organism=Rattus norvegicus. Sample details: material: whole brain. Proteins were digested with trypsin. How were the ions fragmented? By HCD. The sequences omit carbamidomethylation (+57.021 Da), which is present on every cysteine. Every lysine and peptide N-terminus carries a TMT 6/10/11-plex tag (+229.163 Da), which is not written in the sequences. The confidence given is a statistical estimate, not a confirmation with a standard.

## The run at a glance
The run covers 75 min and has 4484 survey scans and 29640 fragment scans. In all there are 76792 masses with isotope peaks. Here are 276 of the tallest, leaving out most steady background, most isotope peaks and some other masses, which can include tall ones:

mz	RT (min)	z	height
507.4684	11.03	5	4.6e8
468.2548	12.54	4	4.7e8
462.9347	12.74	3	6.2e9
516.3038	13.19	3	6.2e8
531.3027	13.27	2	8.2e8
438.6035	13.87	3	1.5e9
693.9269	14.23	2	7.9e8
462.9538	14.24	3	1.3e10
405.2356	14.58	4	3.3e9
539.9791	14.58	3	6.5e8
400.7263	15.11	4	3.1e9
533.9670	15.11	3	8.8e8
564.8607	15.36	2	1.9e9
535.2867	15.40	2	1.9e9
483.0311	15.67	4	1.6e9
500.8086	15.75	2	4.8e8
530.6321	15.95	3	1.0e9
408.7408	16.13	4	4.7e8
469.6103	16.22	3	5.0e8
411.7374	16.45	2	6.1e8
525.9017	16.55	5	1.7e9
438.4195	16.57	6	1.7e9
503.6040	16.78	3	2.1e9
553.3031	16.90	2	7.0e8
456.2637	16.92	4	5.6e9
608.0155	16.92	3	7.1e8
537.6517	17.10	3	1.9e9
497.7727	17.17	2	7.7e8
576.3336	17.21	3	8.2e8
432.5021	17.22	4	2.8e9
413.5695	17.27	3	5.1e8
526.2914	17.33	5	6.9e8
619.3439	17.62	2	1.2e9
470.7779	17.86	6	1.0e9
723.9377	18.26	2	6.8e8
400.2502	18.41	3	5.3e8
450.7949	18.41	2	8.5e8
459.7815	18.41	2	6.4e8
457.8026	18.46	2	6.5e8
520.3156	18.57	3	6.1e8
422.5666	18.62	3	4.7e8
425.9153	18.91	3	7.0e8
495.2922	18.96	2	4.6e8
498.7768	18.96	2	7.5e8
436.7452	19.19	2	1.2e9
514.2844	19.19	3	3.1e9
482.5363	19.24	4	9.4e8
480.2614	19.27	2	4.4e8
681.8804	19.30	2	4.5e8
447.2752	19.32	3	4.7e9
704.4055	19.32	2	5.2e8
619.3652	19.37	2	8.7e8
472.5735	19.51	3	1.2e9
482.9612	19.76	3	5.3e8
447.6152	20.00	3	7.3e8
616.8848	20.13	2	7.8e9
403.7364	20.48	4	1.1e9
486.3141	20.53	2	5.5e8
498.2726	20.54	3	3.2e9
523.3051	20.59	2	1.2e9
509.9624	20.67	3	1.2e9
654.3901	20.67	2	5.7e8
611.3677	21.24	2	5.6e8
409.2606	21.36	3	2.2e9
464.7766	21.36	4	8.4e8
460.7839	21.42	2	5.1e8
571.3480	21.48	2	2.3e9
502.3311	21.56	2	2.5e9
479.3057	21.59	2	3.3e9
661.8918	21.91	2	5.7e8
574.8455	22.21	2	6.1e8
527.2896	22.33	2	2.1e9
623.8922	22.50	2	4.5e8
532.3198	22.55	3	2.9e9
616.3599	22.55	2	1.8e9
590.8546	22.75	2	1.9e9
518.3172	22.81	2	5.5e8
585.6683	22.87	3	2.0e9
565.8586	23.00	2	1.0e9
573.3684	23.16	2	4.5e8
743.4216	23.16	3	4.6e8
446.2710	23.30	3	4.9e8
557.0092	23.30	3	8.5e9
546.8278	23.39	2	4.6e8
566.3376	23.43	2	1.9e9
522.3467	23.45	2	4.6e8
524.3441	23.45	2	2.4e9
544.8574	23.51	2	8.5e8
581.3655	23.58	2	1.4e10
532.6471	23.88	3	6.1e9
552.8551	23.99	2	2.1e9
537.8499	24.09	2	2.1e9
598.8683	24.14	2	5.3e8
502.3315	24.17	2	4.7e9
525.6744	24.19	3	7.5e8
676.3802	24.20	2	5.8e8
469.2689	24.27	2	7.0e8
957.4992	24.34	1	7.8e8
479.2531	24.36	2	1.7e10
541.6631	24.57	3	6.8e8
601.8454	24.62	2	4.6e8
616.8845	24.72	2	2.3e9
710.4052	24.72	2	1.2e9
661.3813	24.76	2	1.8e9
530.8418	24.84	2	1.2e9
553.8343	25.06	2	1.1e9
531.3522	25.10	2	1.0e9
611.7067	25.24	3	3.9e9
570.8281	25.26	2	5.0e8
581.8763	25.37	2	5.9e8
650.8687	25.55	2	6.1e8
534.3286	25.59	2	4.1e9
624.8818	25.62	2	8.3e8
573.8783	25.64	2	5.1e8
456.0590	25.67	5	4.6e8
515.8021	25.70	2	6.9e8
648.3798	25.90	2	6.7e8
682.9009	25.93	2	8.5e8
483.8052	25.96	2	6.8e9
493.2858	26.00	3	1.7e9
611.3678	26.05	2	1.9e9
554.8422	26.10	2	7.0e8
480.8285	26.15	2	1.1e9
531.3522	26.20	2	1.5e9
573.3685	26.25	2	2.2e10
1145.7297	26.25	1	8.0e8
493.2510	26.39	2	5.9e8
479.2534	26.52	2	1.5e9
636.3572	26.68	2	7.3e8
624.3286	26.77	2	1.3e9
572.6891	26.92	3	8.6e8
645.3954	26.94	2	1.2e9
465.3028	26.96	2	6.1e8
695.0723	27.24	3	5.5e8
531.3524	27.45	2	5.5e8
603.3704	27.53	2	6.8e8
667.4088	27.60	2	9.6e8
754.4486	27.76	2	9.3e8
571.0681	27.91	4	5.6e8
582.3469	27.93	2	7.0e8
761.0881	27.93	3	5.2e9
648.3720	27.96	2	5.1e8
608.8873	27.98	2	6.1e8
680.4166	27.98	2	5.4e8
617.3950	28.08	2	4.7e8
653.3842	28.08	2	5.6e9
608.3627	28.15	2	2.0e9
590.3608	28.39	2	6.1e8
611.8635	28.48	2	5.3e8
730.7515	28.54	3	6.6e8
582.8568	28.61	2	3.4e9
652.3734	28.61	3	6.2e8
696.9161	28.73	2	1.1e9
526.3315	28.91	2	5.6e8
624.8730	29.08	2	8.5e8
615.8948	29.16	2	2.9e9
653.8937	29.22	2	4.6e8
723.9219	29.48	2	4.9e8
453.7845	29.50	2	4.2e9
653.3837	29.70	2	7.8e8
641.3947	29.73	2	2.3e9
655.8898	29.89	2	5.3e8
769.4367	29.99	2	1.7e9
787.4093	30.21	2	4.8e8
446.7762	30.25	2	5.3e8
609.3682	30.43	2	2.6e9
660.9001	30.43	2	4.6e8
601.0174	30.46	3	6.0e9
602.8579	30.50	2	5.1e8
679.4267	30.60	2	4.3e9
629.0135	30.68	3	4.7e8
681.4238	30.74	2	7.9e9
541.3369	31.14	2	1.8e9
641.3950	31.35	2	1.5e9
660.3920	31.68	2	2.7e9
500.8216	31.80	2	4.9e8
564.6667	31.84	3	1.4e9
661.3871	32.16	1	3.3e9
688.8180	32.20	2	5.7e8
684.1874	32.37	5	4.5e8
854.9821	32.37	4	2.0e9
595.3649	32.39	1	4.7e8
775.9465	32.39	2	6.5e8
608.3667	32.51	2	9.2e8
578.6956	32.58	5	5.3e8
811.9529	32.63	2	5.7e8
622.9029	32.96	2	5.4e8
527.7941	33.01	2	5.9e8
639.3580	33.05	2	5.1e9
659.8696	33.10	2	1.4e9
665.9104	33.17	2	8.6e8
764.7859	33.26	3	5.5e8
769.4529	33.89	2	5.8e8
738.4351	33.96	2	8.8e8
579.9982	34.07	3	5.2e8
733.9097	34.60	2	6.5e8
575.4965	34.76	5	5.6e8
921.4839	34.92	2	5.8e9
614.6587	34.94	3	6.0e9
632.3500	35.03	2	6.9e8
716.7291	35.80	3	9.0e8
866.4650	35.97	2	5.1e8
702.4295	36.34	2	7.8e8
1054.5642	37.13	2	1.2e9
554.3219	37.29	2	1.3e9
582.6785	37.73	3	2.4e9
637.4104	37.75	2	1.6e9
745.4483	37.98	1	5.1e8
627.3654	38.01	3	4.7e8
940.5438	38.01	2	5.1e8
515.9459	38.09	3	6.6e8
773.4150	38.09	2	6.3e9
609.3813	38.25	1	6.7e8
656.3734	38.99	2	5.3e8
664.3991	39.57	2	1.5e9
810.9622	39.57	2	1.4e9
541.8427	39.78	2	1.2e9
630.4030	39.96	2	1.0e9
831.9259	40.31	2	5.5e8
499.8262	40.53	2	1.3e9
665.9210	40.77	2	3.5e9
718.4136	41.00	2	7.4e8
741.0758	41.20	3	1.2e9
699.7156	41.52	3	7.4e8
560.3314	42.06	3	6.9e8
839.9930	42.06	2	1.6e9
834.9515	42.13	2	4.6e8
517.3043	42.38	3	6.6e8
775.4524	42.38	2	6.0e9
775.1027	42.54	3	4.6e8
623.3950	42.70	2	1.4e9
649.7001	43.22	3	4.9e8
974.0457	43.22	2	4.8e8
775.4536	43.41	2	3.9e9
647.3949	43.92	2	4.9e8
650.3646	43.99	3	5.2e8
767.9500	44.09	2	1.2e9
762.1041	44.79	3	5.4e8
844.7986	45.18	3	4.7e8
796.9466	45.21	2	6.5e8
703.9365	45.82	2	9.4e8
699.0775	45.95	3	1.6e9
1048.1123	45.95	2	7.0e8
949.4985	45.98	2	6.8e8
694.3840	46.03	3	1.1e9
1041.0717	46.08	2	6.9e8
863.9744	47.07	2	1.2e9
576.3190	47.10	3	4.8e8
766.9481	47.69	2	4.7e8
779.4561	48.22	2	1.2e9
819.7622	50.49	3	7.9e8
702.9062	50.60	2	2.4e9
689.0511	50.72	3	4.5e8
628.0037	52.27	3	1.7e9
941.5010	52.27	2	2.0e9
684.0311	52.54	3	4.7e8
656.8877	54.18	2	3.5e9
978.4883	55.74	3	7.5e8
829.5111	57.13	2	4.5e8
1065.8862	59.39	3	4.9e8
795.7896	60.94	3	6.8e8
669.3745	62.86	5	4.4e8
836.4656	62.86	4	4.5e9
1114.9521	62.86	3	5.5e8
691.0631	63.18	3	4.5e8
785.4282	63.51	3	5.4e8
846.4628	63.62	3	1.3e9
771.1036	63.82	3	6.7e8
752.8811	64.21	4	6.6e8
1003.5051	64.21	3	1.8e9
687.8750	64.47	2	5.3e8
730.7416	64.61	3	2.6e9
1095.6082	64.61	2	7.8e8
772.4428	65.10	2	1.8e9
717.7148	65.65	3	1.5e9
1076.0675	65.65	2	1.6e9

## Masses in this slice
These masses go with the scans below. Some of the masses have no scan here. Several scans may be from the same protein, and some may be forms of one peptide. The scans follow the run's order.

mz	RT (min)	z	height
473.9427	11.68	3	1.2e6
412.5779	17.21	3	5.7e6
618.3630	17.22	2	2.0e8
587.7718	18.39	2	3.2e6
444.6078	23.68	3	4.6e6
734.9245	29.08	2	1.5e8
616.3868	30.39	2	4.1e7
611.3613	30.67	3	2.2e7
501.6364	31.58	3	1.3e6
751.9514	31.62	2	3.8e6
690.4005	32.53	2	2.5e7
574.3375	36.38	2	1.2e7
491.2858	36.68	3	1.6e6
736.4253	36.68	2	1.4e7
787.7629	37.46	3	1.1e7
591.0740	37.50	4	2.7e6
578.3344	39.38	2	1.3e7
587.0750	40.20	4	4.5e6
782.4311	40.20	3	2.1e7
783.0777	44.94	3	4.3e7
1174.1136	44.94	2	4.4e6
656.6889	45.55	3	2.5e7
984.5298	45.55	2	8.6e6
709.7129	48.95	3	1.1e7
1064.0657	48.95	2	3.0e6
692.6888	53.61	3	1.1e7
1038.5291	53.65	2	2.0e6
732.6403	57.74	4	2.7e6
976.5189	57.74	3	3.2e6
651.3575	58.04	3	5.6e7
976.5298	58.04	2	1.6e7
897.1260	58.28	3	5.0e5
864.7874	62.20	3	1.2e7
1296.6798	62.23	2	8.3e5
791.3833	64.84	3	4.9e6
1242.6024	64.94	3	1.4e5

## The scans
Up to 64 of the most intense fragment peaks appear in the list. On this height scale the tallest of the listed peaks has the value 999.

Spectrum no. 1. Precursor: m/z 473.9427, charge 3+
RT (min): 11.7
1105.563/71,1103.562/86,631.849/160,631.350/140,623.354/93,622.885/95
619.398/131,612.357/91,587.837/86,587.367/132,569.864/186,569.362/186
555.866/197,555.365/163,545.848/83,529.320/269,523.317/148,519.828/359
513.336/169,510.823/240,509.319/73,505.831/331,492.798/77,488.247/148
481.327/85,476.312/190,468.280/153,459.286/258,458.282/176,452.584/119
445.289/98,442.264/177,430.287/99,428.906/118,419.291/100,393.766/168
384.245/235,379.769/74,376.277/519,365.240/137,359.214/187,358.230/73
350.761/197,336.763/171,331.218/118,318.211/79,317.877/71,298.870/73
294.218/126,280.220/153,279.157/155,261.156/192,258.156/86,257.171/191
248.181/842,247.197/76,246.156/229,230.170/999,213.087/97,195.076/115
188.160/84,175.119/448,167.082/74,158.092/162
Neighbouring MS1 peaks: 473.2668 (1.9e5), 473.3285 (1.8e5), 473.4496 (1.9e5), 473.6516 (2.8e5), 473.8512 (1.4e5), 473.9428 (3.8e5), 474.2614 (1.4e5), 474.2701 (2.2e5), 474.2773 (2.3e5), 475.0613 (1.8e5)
Fragment matches:
y1 +R	175.12
y2 +A	246.16
b1++ +K	294.22
b3++ +QA	393.77
b4++ +M	459.29
b5++ +Q	523.32
b6++ +E	587.84
b7++ +A	623.35
y1-NH3	158.09
whole tag	230.17
Top hit: KQAMQEAR
Chance of being right: 0.99

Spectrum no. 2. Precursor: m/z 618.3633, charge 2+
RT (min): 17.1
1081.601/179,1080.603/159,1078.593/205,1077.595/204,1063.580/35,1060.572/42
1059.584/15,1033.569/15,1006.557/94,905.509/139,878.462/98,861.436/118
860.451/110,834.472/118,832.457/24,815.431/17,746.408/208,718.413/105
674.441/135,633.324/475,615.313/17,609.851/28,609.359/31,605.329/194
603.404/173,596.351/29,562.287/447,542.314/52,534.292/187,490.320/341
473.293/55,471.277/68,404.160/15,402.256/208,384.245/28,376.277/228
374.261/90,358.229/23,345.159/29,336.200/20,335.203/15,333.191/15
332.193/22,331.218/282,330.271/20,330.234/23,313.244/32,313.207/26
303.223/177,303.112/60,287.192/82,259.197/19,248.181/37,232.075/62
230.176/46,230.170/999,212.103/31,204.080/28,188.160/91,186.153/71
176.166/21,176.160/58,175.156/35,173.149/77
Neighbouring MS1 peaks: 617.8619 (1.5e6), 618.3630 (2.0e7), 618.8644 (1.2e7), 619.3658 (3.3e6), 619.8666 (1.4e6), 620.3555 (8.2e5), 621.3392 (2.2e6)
Fragment matches:
y1 +K	376.28
y2 +N	490.32
y3 +I	603.40
y4 +A	674.44
y5 +C	834.47
y6 +A	905.51
b1 +T	331.22
b2 +A	402.26
b3 +C	562.29
b4 +A	633.32
b5 +I	746.41
b6 +N	860.45
y2-NH3	473.29
b2-H2O	384.25
b4-H2O	615.31
a1	303.22
a2	374.26
a3	534.29
a4	605.33
a5	718.41
a6	832.46
p-H2O++	609.36
p-NH3++	609.85
internal AC-CO	204.08
internal AC	232.08
internal ACA	303.11
internal CAI	345.16
whole tag	230.17
Top hit: TACAINK
Chance of being right: 0.99

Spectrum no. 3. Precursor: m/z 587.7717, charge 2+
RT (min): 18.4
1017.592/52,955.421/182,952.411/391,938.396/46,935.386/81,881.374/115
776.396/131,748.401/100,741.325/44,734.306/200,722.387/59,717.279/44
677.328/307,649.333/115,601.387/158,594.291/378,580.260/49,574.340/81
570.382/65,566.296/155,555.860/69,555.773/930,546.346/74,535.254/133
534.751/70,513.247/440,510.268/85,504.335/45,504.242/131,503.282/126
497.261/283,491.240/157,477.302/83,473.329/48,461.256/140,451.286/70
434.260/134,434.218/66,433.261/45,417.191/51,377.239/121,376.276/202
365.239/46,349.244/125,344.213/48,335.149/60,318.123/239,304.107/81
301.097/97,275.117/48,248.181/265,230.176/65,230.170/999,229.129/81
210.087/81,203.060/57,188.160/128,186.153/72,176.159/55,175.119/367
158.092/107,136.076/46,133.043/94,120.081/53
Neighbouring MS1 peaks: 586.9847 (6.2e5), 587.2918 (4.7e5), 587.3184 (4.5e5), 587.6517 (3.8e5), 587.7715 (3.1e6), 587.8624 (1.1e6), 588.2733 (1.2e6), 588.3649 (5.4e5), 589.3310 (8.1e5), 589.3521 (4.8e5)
Fragment matches:
y1 +R	175.12
y2 +C	335.15
y3 +V	434.22
b1 +F	377.24
b2 +G	434.26
b3 +C	594.29
b4 +M(ox)	741.33
y1-NH3	158.09
y2-NH3	318.12
y3-NH3	417.19
y6-CH4SO	734.31
b4-CH4SO	677.33
b5-CH4SO	776.40
a1	349.24
a3	566.30
p-CH4SO++	555.77
imm. F	120.08
imm. C(cam)	133.04
whole tag	230.17
Top hit: FGCM(ox)VCR
Chance of being right: 0.99

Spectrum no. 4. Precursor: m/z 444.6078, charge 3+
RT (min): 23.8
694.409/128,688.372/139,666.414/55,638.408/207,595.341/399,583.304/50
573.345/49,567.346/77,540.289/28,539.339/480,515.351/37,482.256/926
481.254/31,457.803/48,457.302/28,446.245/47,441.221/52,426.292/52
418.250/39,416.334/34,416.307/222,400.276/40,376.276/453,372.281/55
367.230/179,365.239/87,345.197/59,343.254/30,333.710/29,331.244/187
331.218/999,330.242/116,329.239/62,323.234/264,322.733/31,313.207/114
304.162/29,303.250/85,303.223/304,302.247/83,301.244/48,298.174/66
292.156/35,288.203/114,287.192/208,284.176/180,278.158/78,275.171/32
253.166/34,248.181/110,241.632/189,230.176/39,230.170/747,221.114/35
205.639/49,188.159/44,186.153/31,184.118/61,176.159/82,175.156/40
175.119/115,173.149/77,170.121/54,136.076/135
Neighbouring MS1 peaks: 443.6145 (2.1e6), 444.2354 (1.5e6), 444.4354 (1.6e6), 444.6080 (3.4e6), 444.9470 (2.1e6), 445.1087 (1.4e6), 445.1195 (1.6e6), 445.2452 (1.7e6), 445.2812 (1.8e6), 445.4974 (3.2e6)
Fragment matches:
y1 +K	376.28
y2 +Y	539.34
y3 +V	638.41
b1 +H	367.23
b1++	184.12
b2 +D	482.26
b2++	241.63
b3 +L	595.34
b3++	298.17
b4 +V	694.41
a3	567.35
a4	666.41
imm. Y	136.08
whole tag	230.17
Top hit: HDLVVYK
Chance of being right: 0.95

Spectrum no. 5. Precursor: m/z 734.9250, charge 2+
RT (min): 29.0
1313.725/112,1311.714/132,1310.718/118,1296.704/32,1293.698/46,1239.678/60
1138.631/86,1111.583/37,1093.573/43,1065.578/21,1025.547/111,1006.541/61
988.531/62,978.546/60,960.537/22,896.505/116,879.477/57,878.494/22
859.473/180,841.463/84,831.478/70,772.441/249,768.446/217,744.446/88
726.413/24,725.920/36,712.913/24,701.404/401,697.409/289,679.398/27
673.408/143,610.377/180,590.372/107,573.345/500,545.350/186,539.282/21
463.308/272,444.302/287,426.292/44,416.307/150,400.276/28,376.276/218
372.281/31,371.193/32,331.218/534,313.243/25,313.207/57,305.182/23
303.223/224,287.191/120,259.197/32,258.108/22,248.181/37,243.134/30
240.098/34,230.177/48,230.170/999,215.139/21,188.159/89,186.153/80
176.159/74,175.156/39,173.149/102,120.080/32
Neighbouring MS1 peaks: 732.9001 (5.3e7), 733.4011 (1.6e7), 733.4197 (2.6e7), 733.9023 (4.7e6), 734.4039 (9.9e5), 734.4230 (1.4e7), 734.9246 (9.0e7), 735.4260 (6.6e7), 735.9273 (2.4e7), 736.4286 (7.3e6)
Fragment matches:
y1 +K	376.28
y2 +S	463.31
y3 +F	610.38
y4 +S	697.41
y5 +A	768.45
y6 +Q	896.51
y7 +E	1025.55
y8 +L	1138.63
b1 +T	331.22
b2 +L	444.30
b3 +E	573.35
b4 +Q	701.40
b5 +A	772.44
b6 +S	859.47
b7 +F	1006.54
b8 +S	1093.57
y4-H2O	679.40
y6-H2O	878.49
y6-NH3	879.48
b2-H2O	426.29
b6-H2O	841.46
b7-H2O	988.53
a1	303.22
a2	416.31
a3	545.35
a4	673.41
a5	744.45
a6	831.48
a7	978.55
a8	1065.58
p-H2O++	725.92
p-NH3++	726.41
internal LE-CO	215.14
internal EQ-H2O	240.10
internal LE	243.13
internal EQ	258.11
internal LEQ	371.19
imm. F	120.08
whole tag	230.17
Top hit: TLEQASFSK
Chance of being right: 0.99

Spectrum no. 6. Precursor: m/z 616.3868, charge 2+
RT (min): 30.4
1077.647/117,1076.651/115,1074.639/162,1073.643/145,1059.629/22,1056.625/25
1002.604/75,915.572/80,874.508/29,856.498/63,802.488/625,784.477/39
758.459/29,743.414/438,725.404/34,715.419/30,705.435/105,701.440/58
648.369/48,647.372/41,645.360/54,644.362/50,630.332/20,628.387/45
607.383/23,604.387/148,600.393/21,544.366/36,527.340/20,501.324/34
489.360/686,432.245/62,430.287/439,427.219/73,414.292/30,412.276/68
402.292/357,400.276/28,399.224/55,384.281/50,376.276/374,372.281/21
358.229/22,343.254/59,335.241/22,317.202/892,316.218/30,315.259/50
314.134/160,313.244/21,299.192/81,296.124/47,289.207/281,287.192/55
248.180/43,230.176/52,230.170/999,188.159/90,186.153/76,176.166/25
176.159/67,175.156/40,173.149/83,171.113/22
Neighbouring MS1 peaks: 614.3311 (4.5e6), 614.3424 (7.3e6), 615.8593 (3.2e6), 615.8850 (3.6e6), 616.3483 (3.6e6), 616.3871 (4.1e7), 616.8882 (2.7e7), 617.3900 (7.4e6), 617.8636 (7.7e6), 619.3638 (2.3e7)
Fragment matches:
y1 +K	376.28
y2 +L	489.36
y3 +D	604.39
y4 +T	705.44
y5 +P	802.49
y6 +L	915.57
b1 +S	317.20
b2 +L	430.29
b3 +P	527.34
b4 +T	628.39
b5 +D	743.41
b6 +L	856.50
y5-H2O	784.48
b2-H2O	412.28
b5-H2O	725.40
a1	289.21
a2	402.29
a4	600.39
a5	715.42
p-H2O++	607.38
internal PTD-H2O	296.12
internal PTD	314.13
internal LPTD	427.22
whole tag	230.17
Top hit: SLPTDLK
Chance of being right: 0.99

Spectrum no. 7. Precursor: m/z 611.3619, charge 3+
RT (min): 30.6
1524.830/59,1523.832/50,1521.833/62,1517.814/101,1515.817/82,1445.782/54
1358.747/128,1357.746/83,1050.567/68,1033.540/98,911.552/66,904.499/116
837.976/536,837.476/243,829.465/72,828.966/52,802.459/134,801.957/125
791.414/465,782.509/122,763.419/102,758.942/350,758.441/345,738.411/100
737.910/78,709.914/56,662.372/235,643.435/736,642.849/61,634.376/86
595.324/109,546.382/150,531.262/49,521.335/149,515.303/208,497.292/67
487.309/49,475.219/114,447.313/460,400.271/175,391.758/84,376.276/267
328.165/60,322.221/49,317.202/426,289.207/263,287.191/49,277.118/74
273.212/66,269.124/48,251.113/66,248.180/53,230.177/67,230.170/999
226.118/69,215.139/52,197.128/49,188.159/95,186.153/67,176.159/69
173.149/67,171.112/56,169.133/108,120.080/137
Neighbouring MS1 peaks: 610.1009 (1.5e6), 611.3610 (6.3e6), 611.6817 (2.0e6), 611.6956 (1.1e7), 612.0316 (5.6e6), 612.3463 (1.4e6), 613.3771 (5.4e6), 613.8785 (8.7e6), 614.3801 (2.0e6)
Fragment matches:
y1 +K	376.28
y2 +A	447.31
y3 +V	546.38
y4 +P	643.44
y4++	322.22
y5++ +R	400.27
y7++ +LE	521.34
y10++ +TFE	709.91
y11++ +P	758.44
b1 +S	317.20
b3 +PT	515.30
b4 +F	662.37
b5 +E	791.41
b6 +L	904.50
b7 +E	1033.54
b8++ +R	595.32
y5-NH3	782.51
y5-NH3++	391.76
y6-NH3	911.55
b3-H2O	497.29
a1	289.21
a3	487.31
a4	634.38
a5	763.42
internal PV-CO	169.13
internal VA	171.11
internal PV	197.13
internal FE	277.12
internal PTFE	475.22
imm. F	120.08
whole tag	230.17
y11++ iso1	758.94
Top hit: SPTFELERPVAK
Chance of being right: 0.99

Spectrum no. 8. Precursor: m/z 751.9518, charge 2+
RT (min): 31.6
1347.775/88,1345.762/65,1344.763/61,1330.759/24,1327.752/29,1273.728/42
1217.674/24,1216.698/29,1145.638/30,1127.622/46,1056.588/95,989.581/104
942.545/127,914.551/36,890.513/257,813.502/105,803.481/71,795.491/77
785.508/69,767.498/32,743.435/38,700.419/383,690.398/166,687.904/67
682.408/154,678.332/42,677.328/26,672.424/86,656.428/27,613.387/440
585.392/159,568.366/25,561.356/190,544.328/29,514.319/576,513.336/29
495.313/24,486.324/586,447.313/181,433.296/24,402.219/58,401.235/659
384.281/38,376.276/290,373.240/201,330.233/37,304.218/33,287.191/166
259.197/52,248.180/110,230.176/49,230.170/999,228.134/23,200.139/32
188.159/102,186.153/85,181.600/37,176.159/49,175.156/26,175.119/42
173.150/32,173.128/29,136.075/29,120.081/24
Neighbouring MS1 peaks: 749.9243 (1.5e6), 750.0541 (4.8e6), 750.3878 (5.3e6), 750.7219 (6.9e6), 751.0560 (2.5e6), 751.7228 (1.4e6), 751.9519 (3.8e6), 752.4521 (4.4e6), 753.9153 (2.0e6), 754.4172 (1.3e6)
Fragment matches:
y1 +K	376.28
y2 +A	447.31
y3 +N	561.36
y4 +E	690.40
y5 +I	803.48
y6 +S	890.51
y7 +V	989.58
y9 +NL	1216.70
b1 +G	287.19
b2 +N	401.24
b3 +L	514.32
b4 +V	613.39
b5 +S	700.42
b6 +I	813.50
b7 +E	942.55
b8 +N	1056.59
b9 +A	1127.62
y3-NH3	544.33
b5-H2O	682.41
b6-H2O	795.49
a1	259.20
a2	373.24
a3	486.32
a4	585.39
a5	672.42
a6	785.51
a7	914.55
p-NH3++	743.44
internal NL-CO	200.14
internal NL	228.13
whole tag	230.17
Top hit: GNLVSIENAK
Chance of being right: 0.99

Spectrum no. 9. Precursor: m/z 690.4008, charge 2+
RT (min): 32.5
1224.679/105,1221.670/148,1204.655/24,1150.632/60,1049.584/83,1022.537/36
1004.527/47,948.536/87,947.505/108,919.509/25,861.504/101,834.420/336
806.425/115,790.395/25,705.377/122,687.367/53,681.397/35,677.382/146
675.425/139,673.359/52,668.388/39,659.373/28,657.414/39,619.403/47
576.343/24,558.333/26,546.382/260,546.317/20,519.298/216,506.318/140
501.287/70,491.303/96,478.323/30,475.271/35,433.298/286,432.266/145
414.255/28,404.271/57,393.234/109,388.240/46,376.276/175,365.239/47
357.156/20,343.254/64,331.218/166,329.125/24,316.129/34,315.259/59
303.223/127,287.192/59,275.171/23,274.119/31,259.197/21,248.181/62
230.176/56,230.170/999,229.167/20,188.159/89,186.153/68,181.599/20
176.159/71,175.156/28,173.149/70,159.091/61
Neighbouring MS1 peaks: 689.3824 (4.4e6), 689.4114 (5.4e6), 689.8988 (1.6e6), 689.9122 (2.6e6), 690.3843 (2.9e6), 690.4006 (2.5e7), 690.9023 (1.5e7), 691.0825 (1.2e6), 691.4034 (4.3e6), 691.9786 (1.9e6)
Fragment matches:
y1 +K	376.28
y2 +G	433.30
y3 +L	546.38
y4 +E	675.43
y5 +W	861.50
y6 +S	948.54
y7 +T	1049.58
b1 +T	331.22
b2 +T	432.27
b3 +S	519.30
b4 +W	705.38
b5 +E	834.42
b6 +L	947.51
b7 +G	1004.53
y4-H2O	657.41
b2-H2O	414.26
b3-H2O	501.29
b4-H2O	687.37
a1	303.22
a2	404.27
a3	491.30
a4	677.38
a5	806.43
a6	919.51
p-H2O++	681.40
internal SW	274.12
internal WE	316.13
imm. W	159.09
whole tag	230.17
Top hit: TTSWELGK
Chance of being right: 0.99

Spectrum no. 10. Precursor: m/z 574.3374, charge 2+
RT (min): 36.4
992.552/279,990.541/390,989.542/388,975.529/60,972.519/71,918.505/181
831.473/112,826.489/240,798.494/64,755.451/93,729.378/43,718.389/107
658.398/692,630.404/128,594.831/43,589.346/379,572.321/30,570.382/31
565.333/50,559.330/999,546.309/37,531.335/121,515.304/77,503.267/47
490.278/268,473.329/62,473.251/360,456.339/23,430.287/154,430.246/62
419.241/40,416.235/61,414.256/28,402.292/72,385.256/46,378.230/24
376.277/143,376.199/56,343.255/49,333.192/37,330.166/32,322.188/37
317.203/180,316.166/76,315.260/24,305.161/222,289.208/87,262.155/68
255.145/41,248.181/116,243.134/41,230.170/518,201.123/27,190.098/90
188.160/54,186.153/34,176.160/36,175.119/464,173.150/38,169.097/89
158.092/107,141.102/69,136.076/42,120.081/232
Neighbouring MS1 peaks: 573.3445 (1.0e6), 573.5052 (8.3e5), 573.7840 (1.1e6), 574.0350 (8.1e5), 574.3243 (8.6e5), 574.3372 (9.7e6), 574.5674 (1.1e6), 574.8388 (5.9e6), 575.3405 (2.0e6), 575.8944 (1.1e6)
Fragment matches:
y1 +R	175.12
y2 +F	322.19
y4 +PA	490.28
y5 +V	589.35
y6 +E	718.39
y7 +L	831.47
b1 +S	317.20
b2 +L	430.29
b3 +E	559.33
b4 +V	658.40
b5 +P	755.45
b6 +A	826.49
y1-NH3	158.09
y2-NH3	305.16
y3-NH3	376.20
y4-NH3	473.25
y5-NH3	572.32
a1	289.21
a2	402.29
a3	531.34
a4	630.40
a6	798.49
p-H2O++	565.33
internal PA-CO	141.10
internal PA	169.10
internal LE	243.13
internal PAF	316.17
imm. F	120.08
whole tag	230.17
Top hit: SLEVPAFR
Chance of being right: 0.99

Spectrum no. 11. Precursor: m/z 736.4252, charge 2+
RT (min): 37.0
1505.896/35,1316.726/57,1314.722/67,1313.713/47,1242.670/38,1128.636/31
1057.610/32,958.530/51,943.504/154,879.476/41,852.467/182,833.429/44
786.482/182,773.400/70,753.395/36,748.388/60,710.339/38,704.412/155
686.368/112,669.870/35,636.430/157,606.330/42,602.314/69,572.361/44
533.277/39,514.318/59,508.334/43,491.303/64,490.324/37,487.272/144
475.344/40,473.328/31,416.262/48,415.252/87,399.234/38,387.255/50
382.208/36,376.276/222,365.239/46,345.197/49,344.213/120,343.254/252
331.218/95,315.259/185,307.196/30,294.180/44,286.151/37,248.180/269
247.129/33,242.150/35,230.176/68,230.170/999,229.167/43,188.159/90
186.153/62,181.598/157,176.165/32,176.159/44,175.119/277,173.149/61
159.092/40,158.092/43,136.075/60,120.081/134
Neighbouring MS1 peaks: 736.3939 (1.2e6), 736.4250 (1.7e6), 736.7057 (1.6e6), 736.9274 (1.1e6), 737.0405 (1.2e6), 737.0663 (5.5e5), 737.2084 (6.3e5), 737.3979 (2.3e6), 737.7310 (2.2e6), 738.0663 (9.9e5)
Fragment matches:
y1 +R	175.12
y3 +LQ	416.26
y7	786.48
y9 +GD	958.53
y11 +AV	1128.64
b1 +N	344.21
b2 +A	415.25
b3 +V	514.32
b5 +GD	686.37
b6 +S	773.40
b8 +LG	943.50
y1-NH3	158.09
y2-NH3	286.15
y3-NH3	399.23
a2	387.26
whole tag	230.17
Top hit: NAVGDSLGILQR
Chance of being right: 0.99

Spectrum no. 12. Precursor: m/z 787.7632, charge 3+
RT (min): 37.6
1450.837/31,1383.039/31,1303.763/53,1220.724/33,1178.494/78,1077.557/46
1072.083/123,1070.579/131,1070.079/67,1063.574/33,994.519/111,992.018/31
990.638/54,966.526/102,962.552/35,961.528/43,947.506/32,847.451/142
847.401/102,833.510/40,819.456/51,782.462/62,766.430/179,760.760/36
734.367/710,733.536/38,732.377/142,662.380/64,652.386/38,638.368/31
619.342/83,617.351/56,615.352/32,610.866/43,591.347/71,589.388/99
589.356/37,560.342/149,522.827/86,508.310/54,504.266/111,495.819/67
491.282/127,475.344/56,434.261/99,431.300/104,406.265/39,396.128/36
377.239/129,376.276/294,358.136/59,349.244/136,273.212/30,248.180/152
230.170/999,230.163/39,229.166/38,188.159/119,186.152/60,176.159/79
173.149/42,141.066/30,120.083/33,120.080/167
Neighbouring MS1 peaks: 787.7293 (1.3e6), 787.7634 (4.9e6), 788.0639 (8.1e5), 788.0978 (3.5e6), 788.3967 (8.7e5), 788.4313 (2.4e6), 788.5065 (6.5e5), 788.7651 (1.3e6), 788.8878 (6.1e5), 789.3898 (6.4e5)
Fragment matches:
y1 +K	376.28
y2 +K	733.54
y3++ +Q	431.30
y4 +E	990.64
y4++	495.82
y5++ +E	560.34
y6 +T	1220.72
y6++	610.87
b1 +F	377.24
b2 +G	434.26
b3 +G	491.28
b4 +Q	619.34
b5 +D	734.37
b6 +I	847.45
b7 +F	994.52
y7-CH4SO	1303.76
y8-CH4SO	1450.84
b8-CH4SO	1077.56
a1	349.24
a2	406.27
a4	591.35
a6	819.46
a7	966.53
p-CH4SO+++	766.43
internal GGQD	358.14
imm. F	120.08
whole tag	230.17
Top hit: FGGQDIFM(ox)TEEQKK
Chance of being right: 0.99

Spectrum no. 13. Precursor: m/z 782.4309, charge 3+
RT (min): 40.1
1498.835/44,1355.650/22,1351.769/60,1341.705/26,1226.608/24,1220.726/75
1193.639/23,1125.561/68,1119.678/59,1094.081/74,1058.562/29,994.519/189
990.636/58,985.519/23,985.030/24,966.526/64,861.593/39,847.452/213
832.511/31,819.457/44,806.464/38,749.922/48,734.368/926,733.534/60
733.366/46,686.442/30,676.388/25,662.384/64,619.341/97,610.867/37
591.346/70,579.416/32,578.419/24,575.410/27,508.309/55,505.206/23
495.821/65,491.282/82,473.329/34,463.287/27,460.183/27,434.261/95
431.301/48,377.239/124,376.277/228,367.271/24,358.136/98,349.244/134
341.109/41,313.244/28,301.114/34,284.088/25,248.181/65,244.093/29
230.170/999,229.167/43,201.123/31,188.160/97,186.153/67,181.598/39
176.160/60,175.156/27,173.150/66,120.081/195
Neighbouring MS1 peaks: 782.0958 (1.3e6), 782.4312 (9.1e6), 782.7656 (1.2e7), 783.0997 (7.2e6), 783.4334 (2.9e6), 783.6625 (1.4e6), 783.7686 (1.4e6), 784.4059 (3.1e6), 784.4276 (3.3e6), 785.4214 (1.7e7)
Against scan 12, the neutral mass is about 16.00 Da lighter. Shared peaks include scan 12's b7, y1, y2, y3++, y4, y4++, y6 and y6++.
Fragment matches:
y1 +K	376.28
y2 +K	733.53
y2++	367.27
y3 +Q	861.59
y3++	431.30
y4 +E	990.64
y4++	495.82
y5 +E	1119.68
y6 +T	1220.73
y6++	610.87
y7 +M	1351.77
y7++	676.39
y8 +F	1498.84
y8++	749.92
y9++ +I	806.46
y13++	985.03
b1 +F	377.24
b2 +G	434.26
b3 +G	491.28
b4 +Q	619.34
b5 +D	734.37
b6 +I	847.45
b7 +F	994.52
b8 +M	1125.56
b9 +T	1226.61
b10 +E	1355.65
b13++ +EQK	985.52
a1	349.24
a3	463.29
a4	591.35
a6	819.46
a7	966.53
internal QD	244.09
internal GQD	301.11
internal GGQD	358.14
imm. F	120.08
whole tag	230.17
Top hit: FGGQDIFMTEEQKK
Chance of being right: 0.99

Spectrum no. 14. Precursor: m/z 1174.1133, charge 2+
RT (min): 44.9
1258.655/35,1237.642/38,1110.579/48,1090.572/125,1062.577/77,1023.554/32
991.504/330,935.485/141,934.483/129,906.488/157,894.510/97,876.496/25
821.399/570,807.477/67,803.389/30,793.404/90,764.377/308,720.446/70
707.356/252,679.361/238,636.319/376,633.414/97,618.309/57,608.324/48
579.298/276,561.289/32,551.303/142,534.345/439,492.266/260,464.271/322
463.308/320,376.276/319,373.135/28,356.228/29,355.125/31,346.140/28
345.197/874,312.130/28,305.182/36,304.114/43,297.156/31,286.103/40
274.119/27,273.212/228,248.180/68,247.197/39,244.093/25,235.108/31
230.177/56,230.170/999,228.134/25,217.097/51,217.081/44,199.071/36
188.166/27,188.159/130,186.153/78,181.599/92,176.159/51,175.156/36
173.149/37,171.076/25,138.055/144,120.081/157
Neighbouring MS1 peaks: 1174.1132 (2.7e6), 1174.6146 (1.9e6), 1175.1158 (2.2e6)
Fragment matches:
y1 +K	376.28
y2 +S	463.31
y3 +A	534.35
y4 +V	633.41
y5 +S	720.45
y6 +S	807.48
y7 +S	894.51
y8 +E	1023.55
y9 +S	1110.58
b1 +D	345.20
b2 +F	492.27
b3 +S	579.30
b4 +G	636.32
b5 +A	707.36
b6 +G	764.38
b7 +G	821.40
b8 +I	934.48
b9 +G	991.50
b10 +V	1090.57
b11 +F	1237.64
y7-H2O	876.50
b3-H2O	561.29
b4-H2O	618.31
b7-H2O	803.39
a2	464.27
a3	551.30
a4	608.32
a5	679.36
a7	793.40
a8	906.49
a10	1062.58
internal SE-H2O	199.07
internal SE	217.08
internal FS-H2O	217.10
internal GGI	228.13
internal FS	235.11
internal SES-H2O	286.10
internal SES	304.11
imm. F	120.08
whole tag	230.17
b8 iso1	935.49
Top hit: DFSGAGGIGVFSESSSVASK
Chance of being right: 0.99

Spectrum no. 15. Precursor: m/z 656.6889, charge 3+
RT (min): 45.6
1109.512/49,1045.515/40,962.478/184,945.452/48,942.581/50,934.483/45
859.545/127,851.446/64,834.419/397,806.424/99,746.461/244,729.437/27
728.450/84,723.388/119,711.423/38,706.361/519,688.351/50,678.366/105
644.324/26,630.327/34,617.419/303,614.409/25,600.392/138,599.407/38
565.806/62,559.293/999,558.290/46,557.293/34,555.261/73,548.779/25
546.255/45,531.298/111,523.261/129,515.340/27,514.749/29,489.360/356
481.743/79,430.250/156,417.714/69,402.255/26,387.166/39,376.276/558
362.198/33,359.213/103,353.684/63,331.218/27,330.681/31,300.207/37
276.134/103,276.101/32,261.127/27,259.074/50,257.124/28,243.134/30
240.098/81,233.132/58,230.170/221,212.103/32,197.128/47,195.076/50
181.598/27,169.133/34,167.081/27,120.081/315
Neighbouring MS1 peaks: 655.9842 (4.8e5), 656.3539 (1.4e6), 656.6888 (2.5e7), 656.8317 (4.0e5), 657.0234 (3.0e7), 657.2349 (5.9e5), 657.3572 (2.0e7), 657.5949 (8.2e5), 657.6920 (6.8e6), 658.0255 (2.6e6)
Fragment matches:
y1 +K	376.28
y2 +L	489.36
y3 +Q	617.42
y4 +E	746.46
y5 +L	859.55
b1 +E	359.21
b2 +A	430.25
b3 +E	559.29
b4 +F	706.36
b5 +Q	834.42
b6 +Q	962.48
b7 +M(ox)	1109.51
y3-H2O	599.41
y3-NH3	600.39
y4-H2O	728.45
y4-NH3	729.44
y6-CH4SO	942.58
b4-H2O	688.35
b6-NH3	945.45
b7-CH4SO	1045.52
a1	331.22
a2	402.26
a3	531.30
a4	678.37
a5	806.42
a6	934.48
internal M(ox)L-CO	233.13
internal LE	243.13
internal QQ	257.12
internal M(ox)L	261.13
internal QM(ox)	276.10
internal FQ	276.13
imm. F	120.08
whole tag	230.17
Top hit: EAEFQQM(ox)LEQLK
Chance of being right: 0.99

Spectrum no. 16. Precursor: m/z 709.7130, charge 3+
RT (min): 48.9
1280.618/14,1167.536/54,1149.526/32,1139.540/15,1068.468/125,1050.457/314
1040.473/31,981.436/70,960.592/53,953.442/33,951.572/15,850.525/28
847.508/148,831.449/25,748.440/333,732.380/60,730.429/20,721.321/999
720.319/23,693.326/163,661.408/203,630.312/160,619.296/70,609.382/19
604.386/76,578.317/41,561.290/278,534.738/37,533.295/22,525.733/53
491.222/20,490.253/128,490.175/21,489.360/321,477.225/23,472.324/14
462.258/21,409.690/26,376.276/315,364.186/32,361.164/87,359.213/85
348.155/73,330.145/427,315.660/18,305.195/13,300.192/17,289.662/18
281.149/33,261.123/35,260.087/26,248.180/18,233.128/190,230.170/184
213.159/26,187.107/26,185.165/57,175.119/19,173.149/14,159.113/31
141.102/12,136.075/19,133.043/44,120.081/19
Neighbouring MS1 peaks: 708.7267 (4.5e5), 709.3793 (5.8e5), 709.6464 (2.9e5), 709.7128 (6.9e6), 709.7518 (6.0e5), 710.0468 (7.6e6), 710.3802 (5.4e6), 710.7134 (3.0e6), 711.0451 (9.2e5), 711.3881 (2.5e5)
Fragment matches:
y1 +K	376.28
y2 +I	489.36
y3 +D	604.39
y4 +G	661.41
y5 +S	748.44
y6 +V	847.51
y7 +L	960.59
b1 +E	359.21
b2 +M	490.25
b3 +A	561.29
b4 +C	721.32
b6 +PY	981.44
b7 +S	1068.47
b8 +V	1167.54
b9 +L	1280.62
y5-H2O	730.43
b7-H2O	1050.46
b8-H2O	1149.53
a2	462.26
a3	533.30
a4	693.33
a6	953.44
a7	1040.47
a8	1139.54
internal SV-CO	159.11
internal VL-CO	185.17
internal SV	187.11
internal VL	213.16
internal PY-CO	233.13
internal SGD	260.09
internal PY	261.12
internal SVL	300.19
internal PYS-H2O	330.15
internal PYS	348.16
imm. C(cam)	133.04
imm. Y	136.08
whole tag	230.17
Top hit: EMACPYSVLVSGDIK
Chance of being right: 0.99

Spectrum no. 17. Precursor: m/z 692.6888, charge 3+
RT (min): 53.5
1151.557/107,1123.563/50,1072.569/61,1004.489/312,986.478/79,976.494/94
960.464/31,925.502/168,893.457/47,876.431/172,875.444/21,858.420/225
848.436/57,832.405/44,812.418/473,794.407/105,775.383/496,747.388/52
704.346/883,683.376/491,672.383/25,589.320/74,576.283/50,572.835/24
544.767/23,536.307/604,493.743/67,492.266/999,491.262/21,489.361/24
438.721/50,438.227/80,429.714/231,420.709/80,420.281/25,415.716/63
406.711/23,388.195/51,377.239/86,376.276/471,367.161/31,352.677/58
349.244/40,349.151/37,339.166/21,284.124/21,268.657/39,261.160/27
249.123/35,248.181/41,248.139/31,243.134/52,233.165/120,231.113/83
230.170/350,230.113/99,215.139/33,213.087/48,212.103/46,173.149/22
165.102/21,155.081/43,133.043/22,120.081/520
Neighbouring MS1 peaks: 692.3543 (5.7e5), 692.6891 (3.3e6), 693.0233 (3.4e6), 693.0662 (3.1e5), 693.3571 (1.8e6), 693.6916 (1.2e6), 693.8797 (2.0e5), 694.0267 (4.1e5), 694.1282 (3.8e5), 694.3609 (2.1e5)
Fragment matches:
y1 +K	376.28
y2 +C	536.31
y2++	268.66
y3 +F	683.38
y4 +E	812.42
y4++	406.71
y5 +I	925.50
y6 +F	1072.57
b1 +F	377.24
b2 +D	492.27
b3 +P	589.32
b4 +D	704.35
b5 +A	775.38
b6 +T	876.43
b7 +Q	1004.49
b8 +F	1151.56
y4-H2O	794.41
b6-H2O	858.42
b7-H2O	986.48
a1	349.24
a5	747.39
a6	848.44
a7	976.49
a8	1123.56
internal TQ-H2O	212.10
internal DP	213.09
internal IE-CO	215.14
internal TQ	230.11
internal FI-CO	233.17
internal IE	243.13
internal FI	261.16
internal PDA	284.12
imm. F	120.08
imm. C(cam)	133.04
whole tag	230.17
Top hit: FDPDATQFIEFCK
Chance of being right: 0.99

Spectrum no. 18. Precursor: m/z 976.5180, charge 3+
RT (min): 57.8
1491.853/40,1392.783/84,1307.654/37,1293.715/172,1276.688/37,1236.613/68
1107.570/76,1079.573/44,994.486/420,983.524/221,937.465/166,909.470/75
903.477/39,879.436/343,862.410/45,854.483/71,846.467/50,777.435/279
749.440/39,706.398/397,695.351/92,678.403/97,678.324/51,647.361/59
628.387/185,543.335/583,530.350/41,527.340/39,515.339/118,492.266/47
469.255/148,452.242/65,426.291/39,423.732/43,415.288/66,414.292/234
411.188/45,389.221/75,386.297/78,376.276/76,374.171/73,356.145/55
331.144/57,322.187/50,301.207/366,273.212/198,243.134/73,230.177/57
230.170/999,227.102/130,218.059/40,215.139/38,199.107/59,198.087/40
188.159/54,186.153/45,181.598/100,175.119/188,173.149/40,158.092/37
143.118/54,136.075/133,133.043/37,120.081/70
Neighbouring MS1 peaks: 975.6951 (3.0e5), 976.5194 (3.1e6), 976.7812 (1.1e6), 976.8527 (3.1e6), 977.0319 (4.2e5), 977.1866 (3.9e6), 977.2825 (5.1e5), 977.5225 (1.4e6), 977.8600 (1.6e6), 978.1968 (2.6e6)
Fragment matches:
y1 +R	175.12
y2 +F	322.19
y3 +F	469.26
y5 +PE	695.35
y7 +PS	879.44
y9 +GK	1293.72
y9++	647.36
y10 +V	1392.78
y11 +V	1491.85
y13++ +AE	846.47
b1 +A	301.21
b2 +L	414.29
b3 +E	543.34
b4 +Y	706.40
b5 +A	777.44
b6 +C	937.47
b7 +G	994.49
b8 +I	1107.57
b9 +E	1236.61
b10 +A	1307.65
y1-NH3	158.09
y5-NH3	678.32
y7-NH3	862.41
y9-NH3	1276.69
a1	273.21
a2	386.30
a3	515.34
a4	678.40
a5	749.44
a6	909.47
a8	1079.57
internal PE-CO	199.11
internal LE-CO	215.14
internal CG	218.06
internal PE	227.10
internal LE	243.13
internal CGI	331.14
internal PEF	374.17
internal PSPE	411.19
internal GK	415.29
imm. F	120.08
imm. C(cam)	133.04
imm. Y	136.08
whole tag	230.17
Top hit: ALEYACGIEAEVVGKPSPEFFR
Chance of being right: 0.99

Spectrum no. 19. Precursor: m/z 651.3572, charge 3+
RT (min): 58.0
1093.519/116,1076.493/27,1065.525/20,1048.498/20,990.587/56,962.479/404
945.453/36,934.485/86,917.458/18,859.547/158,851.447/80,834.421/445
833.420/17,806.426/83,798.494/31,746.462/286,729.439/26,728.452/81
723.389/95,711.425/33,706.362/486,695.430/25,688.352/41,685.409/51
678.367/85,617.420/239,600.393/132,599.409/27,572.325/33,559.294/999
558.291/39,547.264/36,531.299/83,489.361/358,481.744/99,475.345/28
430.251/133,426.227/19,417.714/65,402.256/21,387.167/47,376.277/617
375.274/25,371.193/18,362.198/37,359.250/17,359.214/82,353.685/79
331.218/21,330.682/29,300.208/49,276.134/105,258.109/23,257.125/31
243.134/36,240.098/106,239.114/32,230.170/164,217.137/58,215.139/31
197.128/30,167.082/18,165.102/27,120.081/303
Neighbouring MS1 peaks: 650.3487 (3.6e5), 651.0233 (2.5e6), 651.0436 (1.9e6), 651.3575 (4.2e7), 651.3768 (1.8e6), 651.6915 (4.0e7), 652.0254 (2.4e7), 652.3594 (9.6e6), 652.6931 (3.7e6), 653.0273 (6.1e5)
Against scan 15, the neutral mass is about 16.00 Da lighter. The peaks in common include scan 15's b4, b5, b6, y1, y2, y3, y4 and y5. Moved by the same mass: scan 15's b7 to 1093.52.
Fragment matches:
y1 +K	376.28
y2 +L	489.36
y3 +Q	617.42
y4 +E	746.46
y5 +L	859.55
y6 +M	990.59
b1 +E	359.21
b2 +A	430.25
b3 +E	559.29
b4 +F	706.36
b5 +Q	834.42
b6 +Q	962.48
b7 +M	1093.52
y1-NH3	359.25
y3-H2O	599.41
y3-NH3	600.39
y4-H2O	728.45
y4-NH3	729.44
b4-H2O	688.35
b6-NH3	945.45
b7-NH3	1076.49
a1	331.22
a2	402.26
a3	531.30
a4	678.37
a5	806.43
a6	934.49
a7	1065.53
internal LE-CO	215.14
internal EQ-H2O	240.10
internal LE	243.13
internal QQ	257.13
internal EQ	258.11
internal FQ	276.13
internal LEQ	371.19
imm. F	120.08
whole tag	230.17
Top hit: EAEFQQMLEQLK
Chance of being right: 0.99

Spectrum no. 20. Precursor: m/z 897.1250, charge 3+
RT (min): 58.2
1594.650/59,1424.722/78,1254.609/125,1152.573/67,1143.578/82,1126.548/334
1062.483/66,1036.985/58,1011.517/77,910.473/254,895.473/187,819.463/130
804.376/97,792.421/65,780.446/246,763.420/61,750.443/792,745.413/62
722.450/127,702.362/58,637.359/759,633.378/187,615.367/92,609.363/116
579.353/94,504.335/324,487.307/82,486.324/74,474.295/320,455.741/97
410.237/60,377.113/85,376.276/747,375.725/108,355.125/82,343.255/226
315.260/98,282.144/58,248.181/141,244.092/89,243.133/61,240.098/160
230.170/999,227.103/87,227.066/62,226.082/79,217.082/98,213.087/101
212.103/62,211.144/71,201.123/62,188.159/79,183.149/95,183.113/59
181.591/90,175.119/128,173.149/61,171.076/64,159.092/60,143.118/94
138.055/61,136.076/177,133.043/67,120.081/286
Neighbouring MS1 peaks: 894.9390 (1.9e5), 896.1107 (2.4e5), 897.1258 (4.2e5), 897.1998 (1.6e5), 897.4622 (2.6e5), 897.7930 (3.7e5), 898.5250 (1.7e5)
Fragment matches:
y1 +K	376.28
y2 +Q	504.34
y3 +E	633.38
y4 +F	780.45
y5 +D	895.47
y7 +EQ	1152.57
b1 +L	343.26
b2 +M	474.30
b3 +Y	637.36
b4 +I	750.44
b5 +C	910.47
b6 +T	1011.52
b7 +D	1126.55
b8 +Q	1254.61
b10 +LG	1424.72
y2-H2O	486.32
y2-NH3	487.31
y3-H2O	615.37
y4-NH3	763.42
a1	315.26
a3	609.36
a4	722.45
internal TD	217.08
internal LE	243.13
internal DQ	244.09
internal CTD	377.11
imm. F	120.08
imm. C(cam)	133.04
imm. Y	136.08
whole tag	230.17
Top hit: LMYICTDQLGLEQDFEQK
Chance of being right: 0.99

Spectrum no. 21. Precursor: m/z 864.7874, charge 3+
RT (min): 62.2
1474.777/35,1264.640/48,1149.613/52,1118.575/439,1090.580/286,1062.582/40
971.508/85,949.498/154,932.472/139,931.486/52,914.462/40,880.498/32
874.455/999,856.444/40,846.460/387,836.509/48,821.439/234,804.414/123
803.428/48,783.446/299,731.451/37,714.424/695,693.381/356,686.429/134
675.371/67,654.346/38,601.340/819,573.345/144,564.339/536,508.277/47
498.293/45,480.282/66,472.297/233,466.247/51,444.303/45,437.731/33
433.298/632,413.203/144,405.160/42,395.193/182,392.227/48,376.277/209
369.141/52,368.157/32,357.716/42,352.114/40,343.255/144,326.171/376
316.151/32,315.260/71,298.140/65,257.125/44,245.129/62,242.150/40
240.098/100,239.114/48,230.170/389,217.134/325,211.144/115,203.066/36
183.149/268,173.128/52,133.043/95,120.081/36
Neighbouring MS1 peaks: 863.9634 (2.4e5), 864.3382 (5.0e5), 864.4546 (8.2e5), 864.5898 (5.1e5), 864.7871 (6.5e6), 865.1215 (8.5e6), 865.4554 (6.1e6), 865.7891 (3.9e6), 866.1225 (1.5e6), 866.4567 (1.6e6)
Fragment matches:
y1 +K	376.28
y2 +G	433.30
y3 +M	564.34
y4 +E	693.38
y5 +Q	821.44
y6 +Q	949.50
y7 +L	1062.58
y8 +S	1149.61
y9 +D	1264.64
y11 +PL	1474.78
b1 +L	343.26
b2 +E	472.30
b3 +E	601.34
b4 +L	714.42
b5 +C	874.46
b6 +P	971.51
b7 +F	1118.58
y4-H2O	675.37
y5-H2O	803.43
y5-NH3	804.41
y6-H2O	931.49
y6-NH3	932.47
y6-H2O++	466.25
b5-H2O	856.44
a1	315.26
a2	444.30
a3	573.35
a4	686.43
a5	846.46
a7	1090.58
internal PL-CO	183.15
internal DS	203.07
internal PL	211.14
internal PF-CO	217.13
internal LQ	242.15
internal PF	245.13
internal QQ	257.13
internal LDS-H2O	298.14
internal LDS	316.15
internal PLD	326.17
internal CPF	405.16
internal PLDS	413.20
internal PLDSLQ	654.35
imm. F	120.08
imm. C(cam)	133.04
whole tag	230.17
Top hit: LEELCPFPLDSLQQEMGK
Chance of being right: 0.99

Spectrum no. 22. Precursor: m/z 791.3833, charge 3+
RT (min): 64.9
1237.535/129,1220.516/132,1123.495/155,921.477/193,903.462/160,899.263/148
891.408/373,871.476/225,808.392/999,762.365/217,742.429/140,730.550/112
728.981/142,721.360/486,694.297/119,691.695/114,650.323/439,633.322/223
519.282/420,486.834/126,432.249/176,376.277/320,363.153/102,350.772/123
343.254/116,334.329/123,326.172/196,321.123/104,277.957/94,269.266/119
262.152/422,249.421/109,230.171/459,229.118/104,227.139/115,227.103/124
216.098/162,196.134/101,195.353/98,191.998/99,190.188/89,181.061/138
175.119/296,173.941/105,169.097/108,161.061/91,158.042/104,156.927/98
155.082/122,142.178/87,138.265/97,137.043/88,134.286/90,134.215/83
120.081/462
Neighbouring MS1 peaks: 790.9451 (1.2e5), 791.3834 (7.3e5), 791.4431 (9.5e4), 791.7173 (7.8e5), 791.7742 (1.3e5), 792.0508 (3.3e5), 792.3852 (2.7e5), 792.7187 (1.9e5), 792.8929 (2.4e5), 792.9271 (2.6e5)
Fragment matches:
y1 +R	175.12
y2 +S	262.15
y5 +LEE	633.32
y6 +E	762.37
y7 +E	891.41
y9 +TM	1123.50
y10 +N	1237.54
b2 +AM	432.25
b3 +S	519.28
b4 +M	650.32
b5 +A	721.36
b6 +S	808.39
b7 +I	921.48
y10-NH3	1220.52
b7-H2O	903.46
internal TN	216.10
whole tag	230.17
Top hit: AMSMASILTNTMEELEESR
Chance of being right: 0.99

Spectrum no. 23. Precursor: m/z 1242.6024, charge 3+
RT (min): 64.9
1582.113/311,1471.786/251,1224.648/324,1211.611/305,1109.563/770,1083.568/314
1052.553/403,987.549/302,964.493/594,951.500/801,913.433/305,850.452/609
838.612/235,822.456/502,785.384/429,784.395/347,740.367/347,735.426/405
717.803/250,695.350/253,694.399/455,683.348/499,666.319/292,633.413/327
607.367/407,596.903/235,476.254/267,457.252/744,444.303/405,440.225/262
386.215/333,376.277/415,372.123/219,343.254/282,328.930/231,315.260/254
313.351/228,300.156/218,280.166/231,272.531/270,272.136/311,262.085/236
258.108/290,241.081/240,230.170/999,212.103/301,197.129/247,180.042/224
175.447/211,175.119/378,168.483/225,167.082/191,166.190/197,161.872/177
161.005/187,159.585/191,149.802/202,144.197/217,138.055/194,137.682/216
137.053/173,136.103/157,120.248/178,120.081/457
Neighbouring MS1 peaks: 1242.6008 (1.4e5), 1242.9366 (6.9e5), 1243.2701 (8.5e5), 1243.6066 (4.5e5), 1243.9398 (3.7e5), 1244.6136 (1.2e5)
Fragment matches:
y1 +R	175.12
y3 +PN	386.22
y4 +A	457.25
y6 +PE	683.35
y7 +T	784.40
y8 +E	913.43
y10 +PV	1109.56
b1 +L	343.25
b2 +T	444.30
b3 +Y	607.37
b4 +S	694.40
b5 +Q	822.46
b6 +E	951.50
b7 +T	1052.55
y2-NH3	272.14
y4-NH3	440.23
y6-NH3	666.32
a1	315.26
internal LGE	300.16
imm. F	120.08
whole tag	230.17
Top hit: LTYSQETCENLQEMLGELFTPVETPEAPNR
Chance of being right: 0.90

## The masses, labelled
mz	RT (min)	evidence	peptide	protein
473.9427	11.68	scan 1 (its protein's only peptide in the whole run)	KQAMQEAR	Smco4 (rests on one peptide)
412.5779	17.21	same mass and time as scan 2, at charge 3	TACAINK	Fam98b
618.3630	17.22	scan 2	TACAINK	Fam98b
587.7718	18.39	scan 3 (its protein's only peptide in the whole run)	FGCM(ox)VCR	Prxl2b (rests on one peptide)
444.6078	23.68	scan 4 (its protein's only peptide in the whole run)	HDLVVYK	Dock5 (rests on one peptide)
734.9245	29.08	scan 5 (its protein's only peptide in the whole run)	TLEQASFSK	Mettl7a (rests on one peptide)
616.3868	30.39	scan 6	SLPTDLK	Stxbp5
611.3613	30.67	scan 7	SPTFELERPVAK	Scrn3
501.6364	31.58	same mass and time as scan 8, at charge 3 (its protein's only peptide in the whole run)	GNLVSIENAK	Mrc1 (rests on one peptide)
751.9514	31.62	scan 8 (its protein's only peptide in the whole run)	GNLVSIENAK	Mrc1 (rests on one peptide)
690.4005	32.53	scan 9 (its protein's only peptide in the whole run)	TTSWELGK	Aarsd1 (rests on one peptide)
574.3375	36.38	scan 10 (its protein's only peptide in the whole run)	SLEVPAFR	Dgkq (rests on one peptide)
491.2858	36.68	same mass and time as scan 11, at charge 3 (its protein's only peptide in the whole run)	NAVGDSLGILQR	Slc17a8 (rests on one peptide)
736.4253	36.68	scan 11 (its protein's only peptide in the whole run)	NAVGDSLGILQR	Slc17a8 (rests on one peptide)
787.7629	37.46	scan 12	FGGQDIFM(ox)TEEQKK	Scn2a (or a close relative)
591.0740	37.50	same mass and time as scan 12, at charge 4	FGGQDIFM(ox)TEEQKK	Scn2a (or a close relative)
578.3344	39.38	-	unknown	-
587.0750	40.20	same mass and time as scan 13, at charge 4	FGGQDIFMTEEQKK	Scn2a (or a close relative)
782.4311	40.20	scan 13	FGGQDIFMTEEQKK	Scn2a (or a close relative)
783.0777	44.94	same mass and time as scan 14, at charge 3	DFSGAGGIGVFSESSSVASK	Scn2a
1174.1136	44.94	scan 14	DFSGAGGIGVFSESSSVASK	Scn2a
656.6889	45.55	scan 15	EAEFQQM(ox)LEQLK	Scn2a (or a close relative)
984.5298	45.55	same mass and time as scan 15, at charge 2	EAEFQQM(ox)LEQLK	Scn2a (or a close relative)
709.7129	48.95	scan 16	EMACPYSVLVSGDIK	Fam98b
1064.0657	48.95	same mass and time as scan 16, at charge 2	EMACPYSVLVSGDIK	Fam98b
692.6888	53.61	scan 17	FDPDATQFIEFCK	Scn2a (or a close relative)
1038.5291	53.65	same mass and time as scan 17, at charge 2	FDPDATQFIEFCK	Scn2a (or a close relative)
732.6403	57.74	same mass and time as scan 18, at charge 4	ALEYACGIEAEVVGKPSPEFFR	Lhpp
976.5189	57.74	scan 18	ALEYACGIEAEVVGKPSPEFFR	Lhpp
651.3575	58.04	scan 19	EAEFQQMLEQLK	Scn2a (or a close relative)
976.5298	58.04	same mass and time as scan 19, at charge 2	EAEFQQMLEQLK	Scn2a (or a close relative)
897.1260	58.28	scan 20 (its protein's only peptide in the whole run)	LMYICTDQLGLEQDFEQK	Arhgap5 (rests on one peptide)
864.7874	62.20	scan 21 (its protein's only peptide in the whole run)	LEELCPFPLDSLQQEMGK	Dhtkd1 (rests on one peptide)
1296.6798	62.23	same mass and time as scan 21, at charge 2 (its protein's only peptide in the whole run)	LEELCPFPLDSLQQEMGK	Dhtkd1 (rests on one peptide)
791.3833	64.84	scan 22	AMSMASILTNTMEELEESR	Scn2a
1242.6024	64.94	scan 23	LTYSQETCENLQEMLGELFTPVETPEAPNR	Stxbp5

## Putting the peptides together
- Scans 2 and 16: 2 peptides of Family with sequence similarity 98, member B (Fam98b, D4AE02). These scans cover residues 90-104 and 293-299 of its 434 residues.
- Scans 6 and 23: 2 peptides of Syntaxin-binding protein 5 (Stxbp5, Q9WU70). These scans cover residues 760-766 and 1017-1046 of its 1152 residues.
- Scans 12, 13, 14, 15, 17, 19 and 22: 5 peptides of Sodium channel protein type 2 subunit alpha (Scn2a, P04775). These scans cover residues 443-454, 473-492, 704-722, 1483-1496 and 1805-1817 of its 2005 residues. 3 of the peptides could also come from a close relative.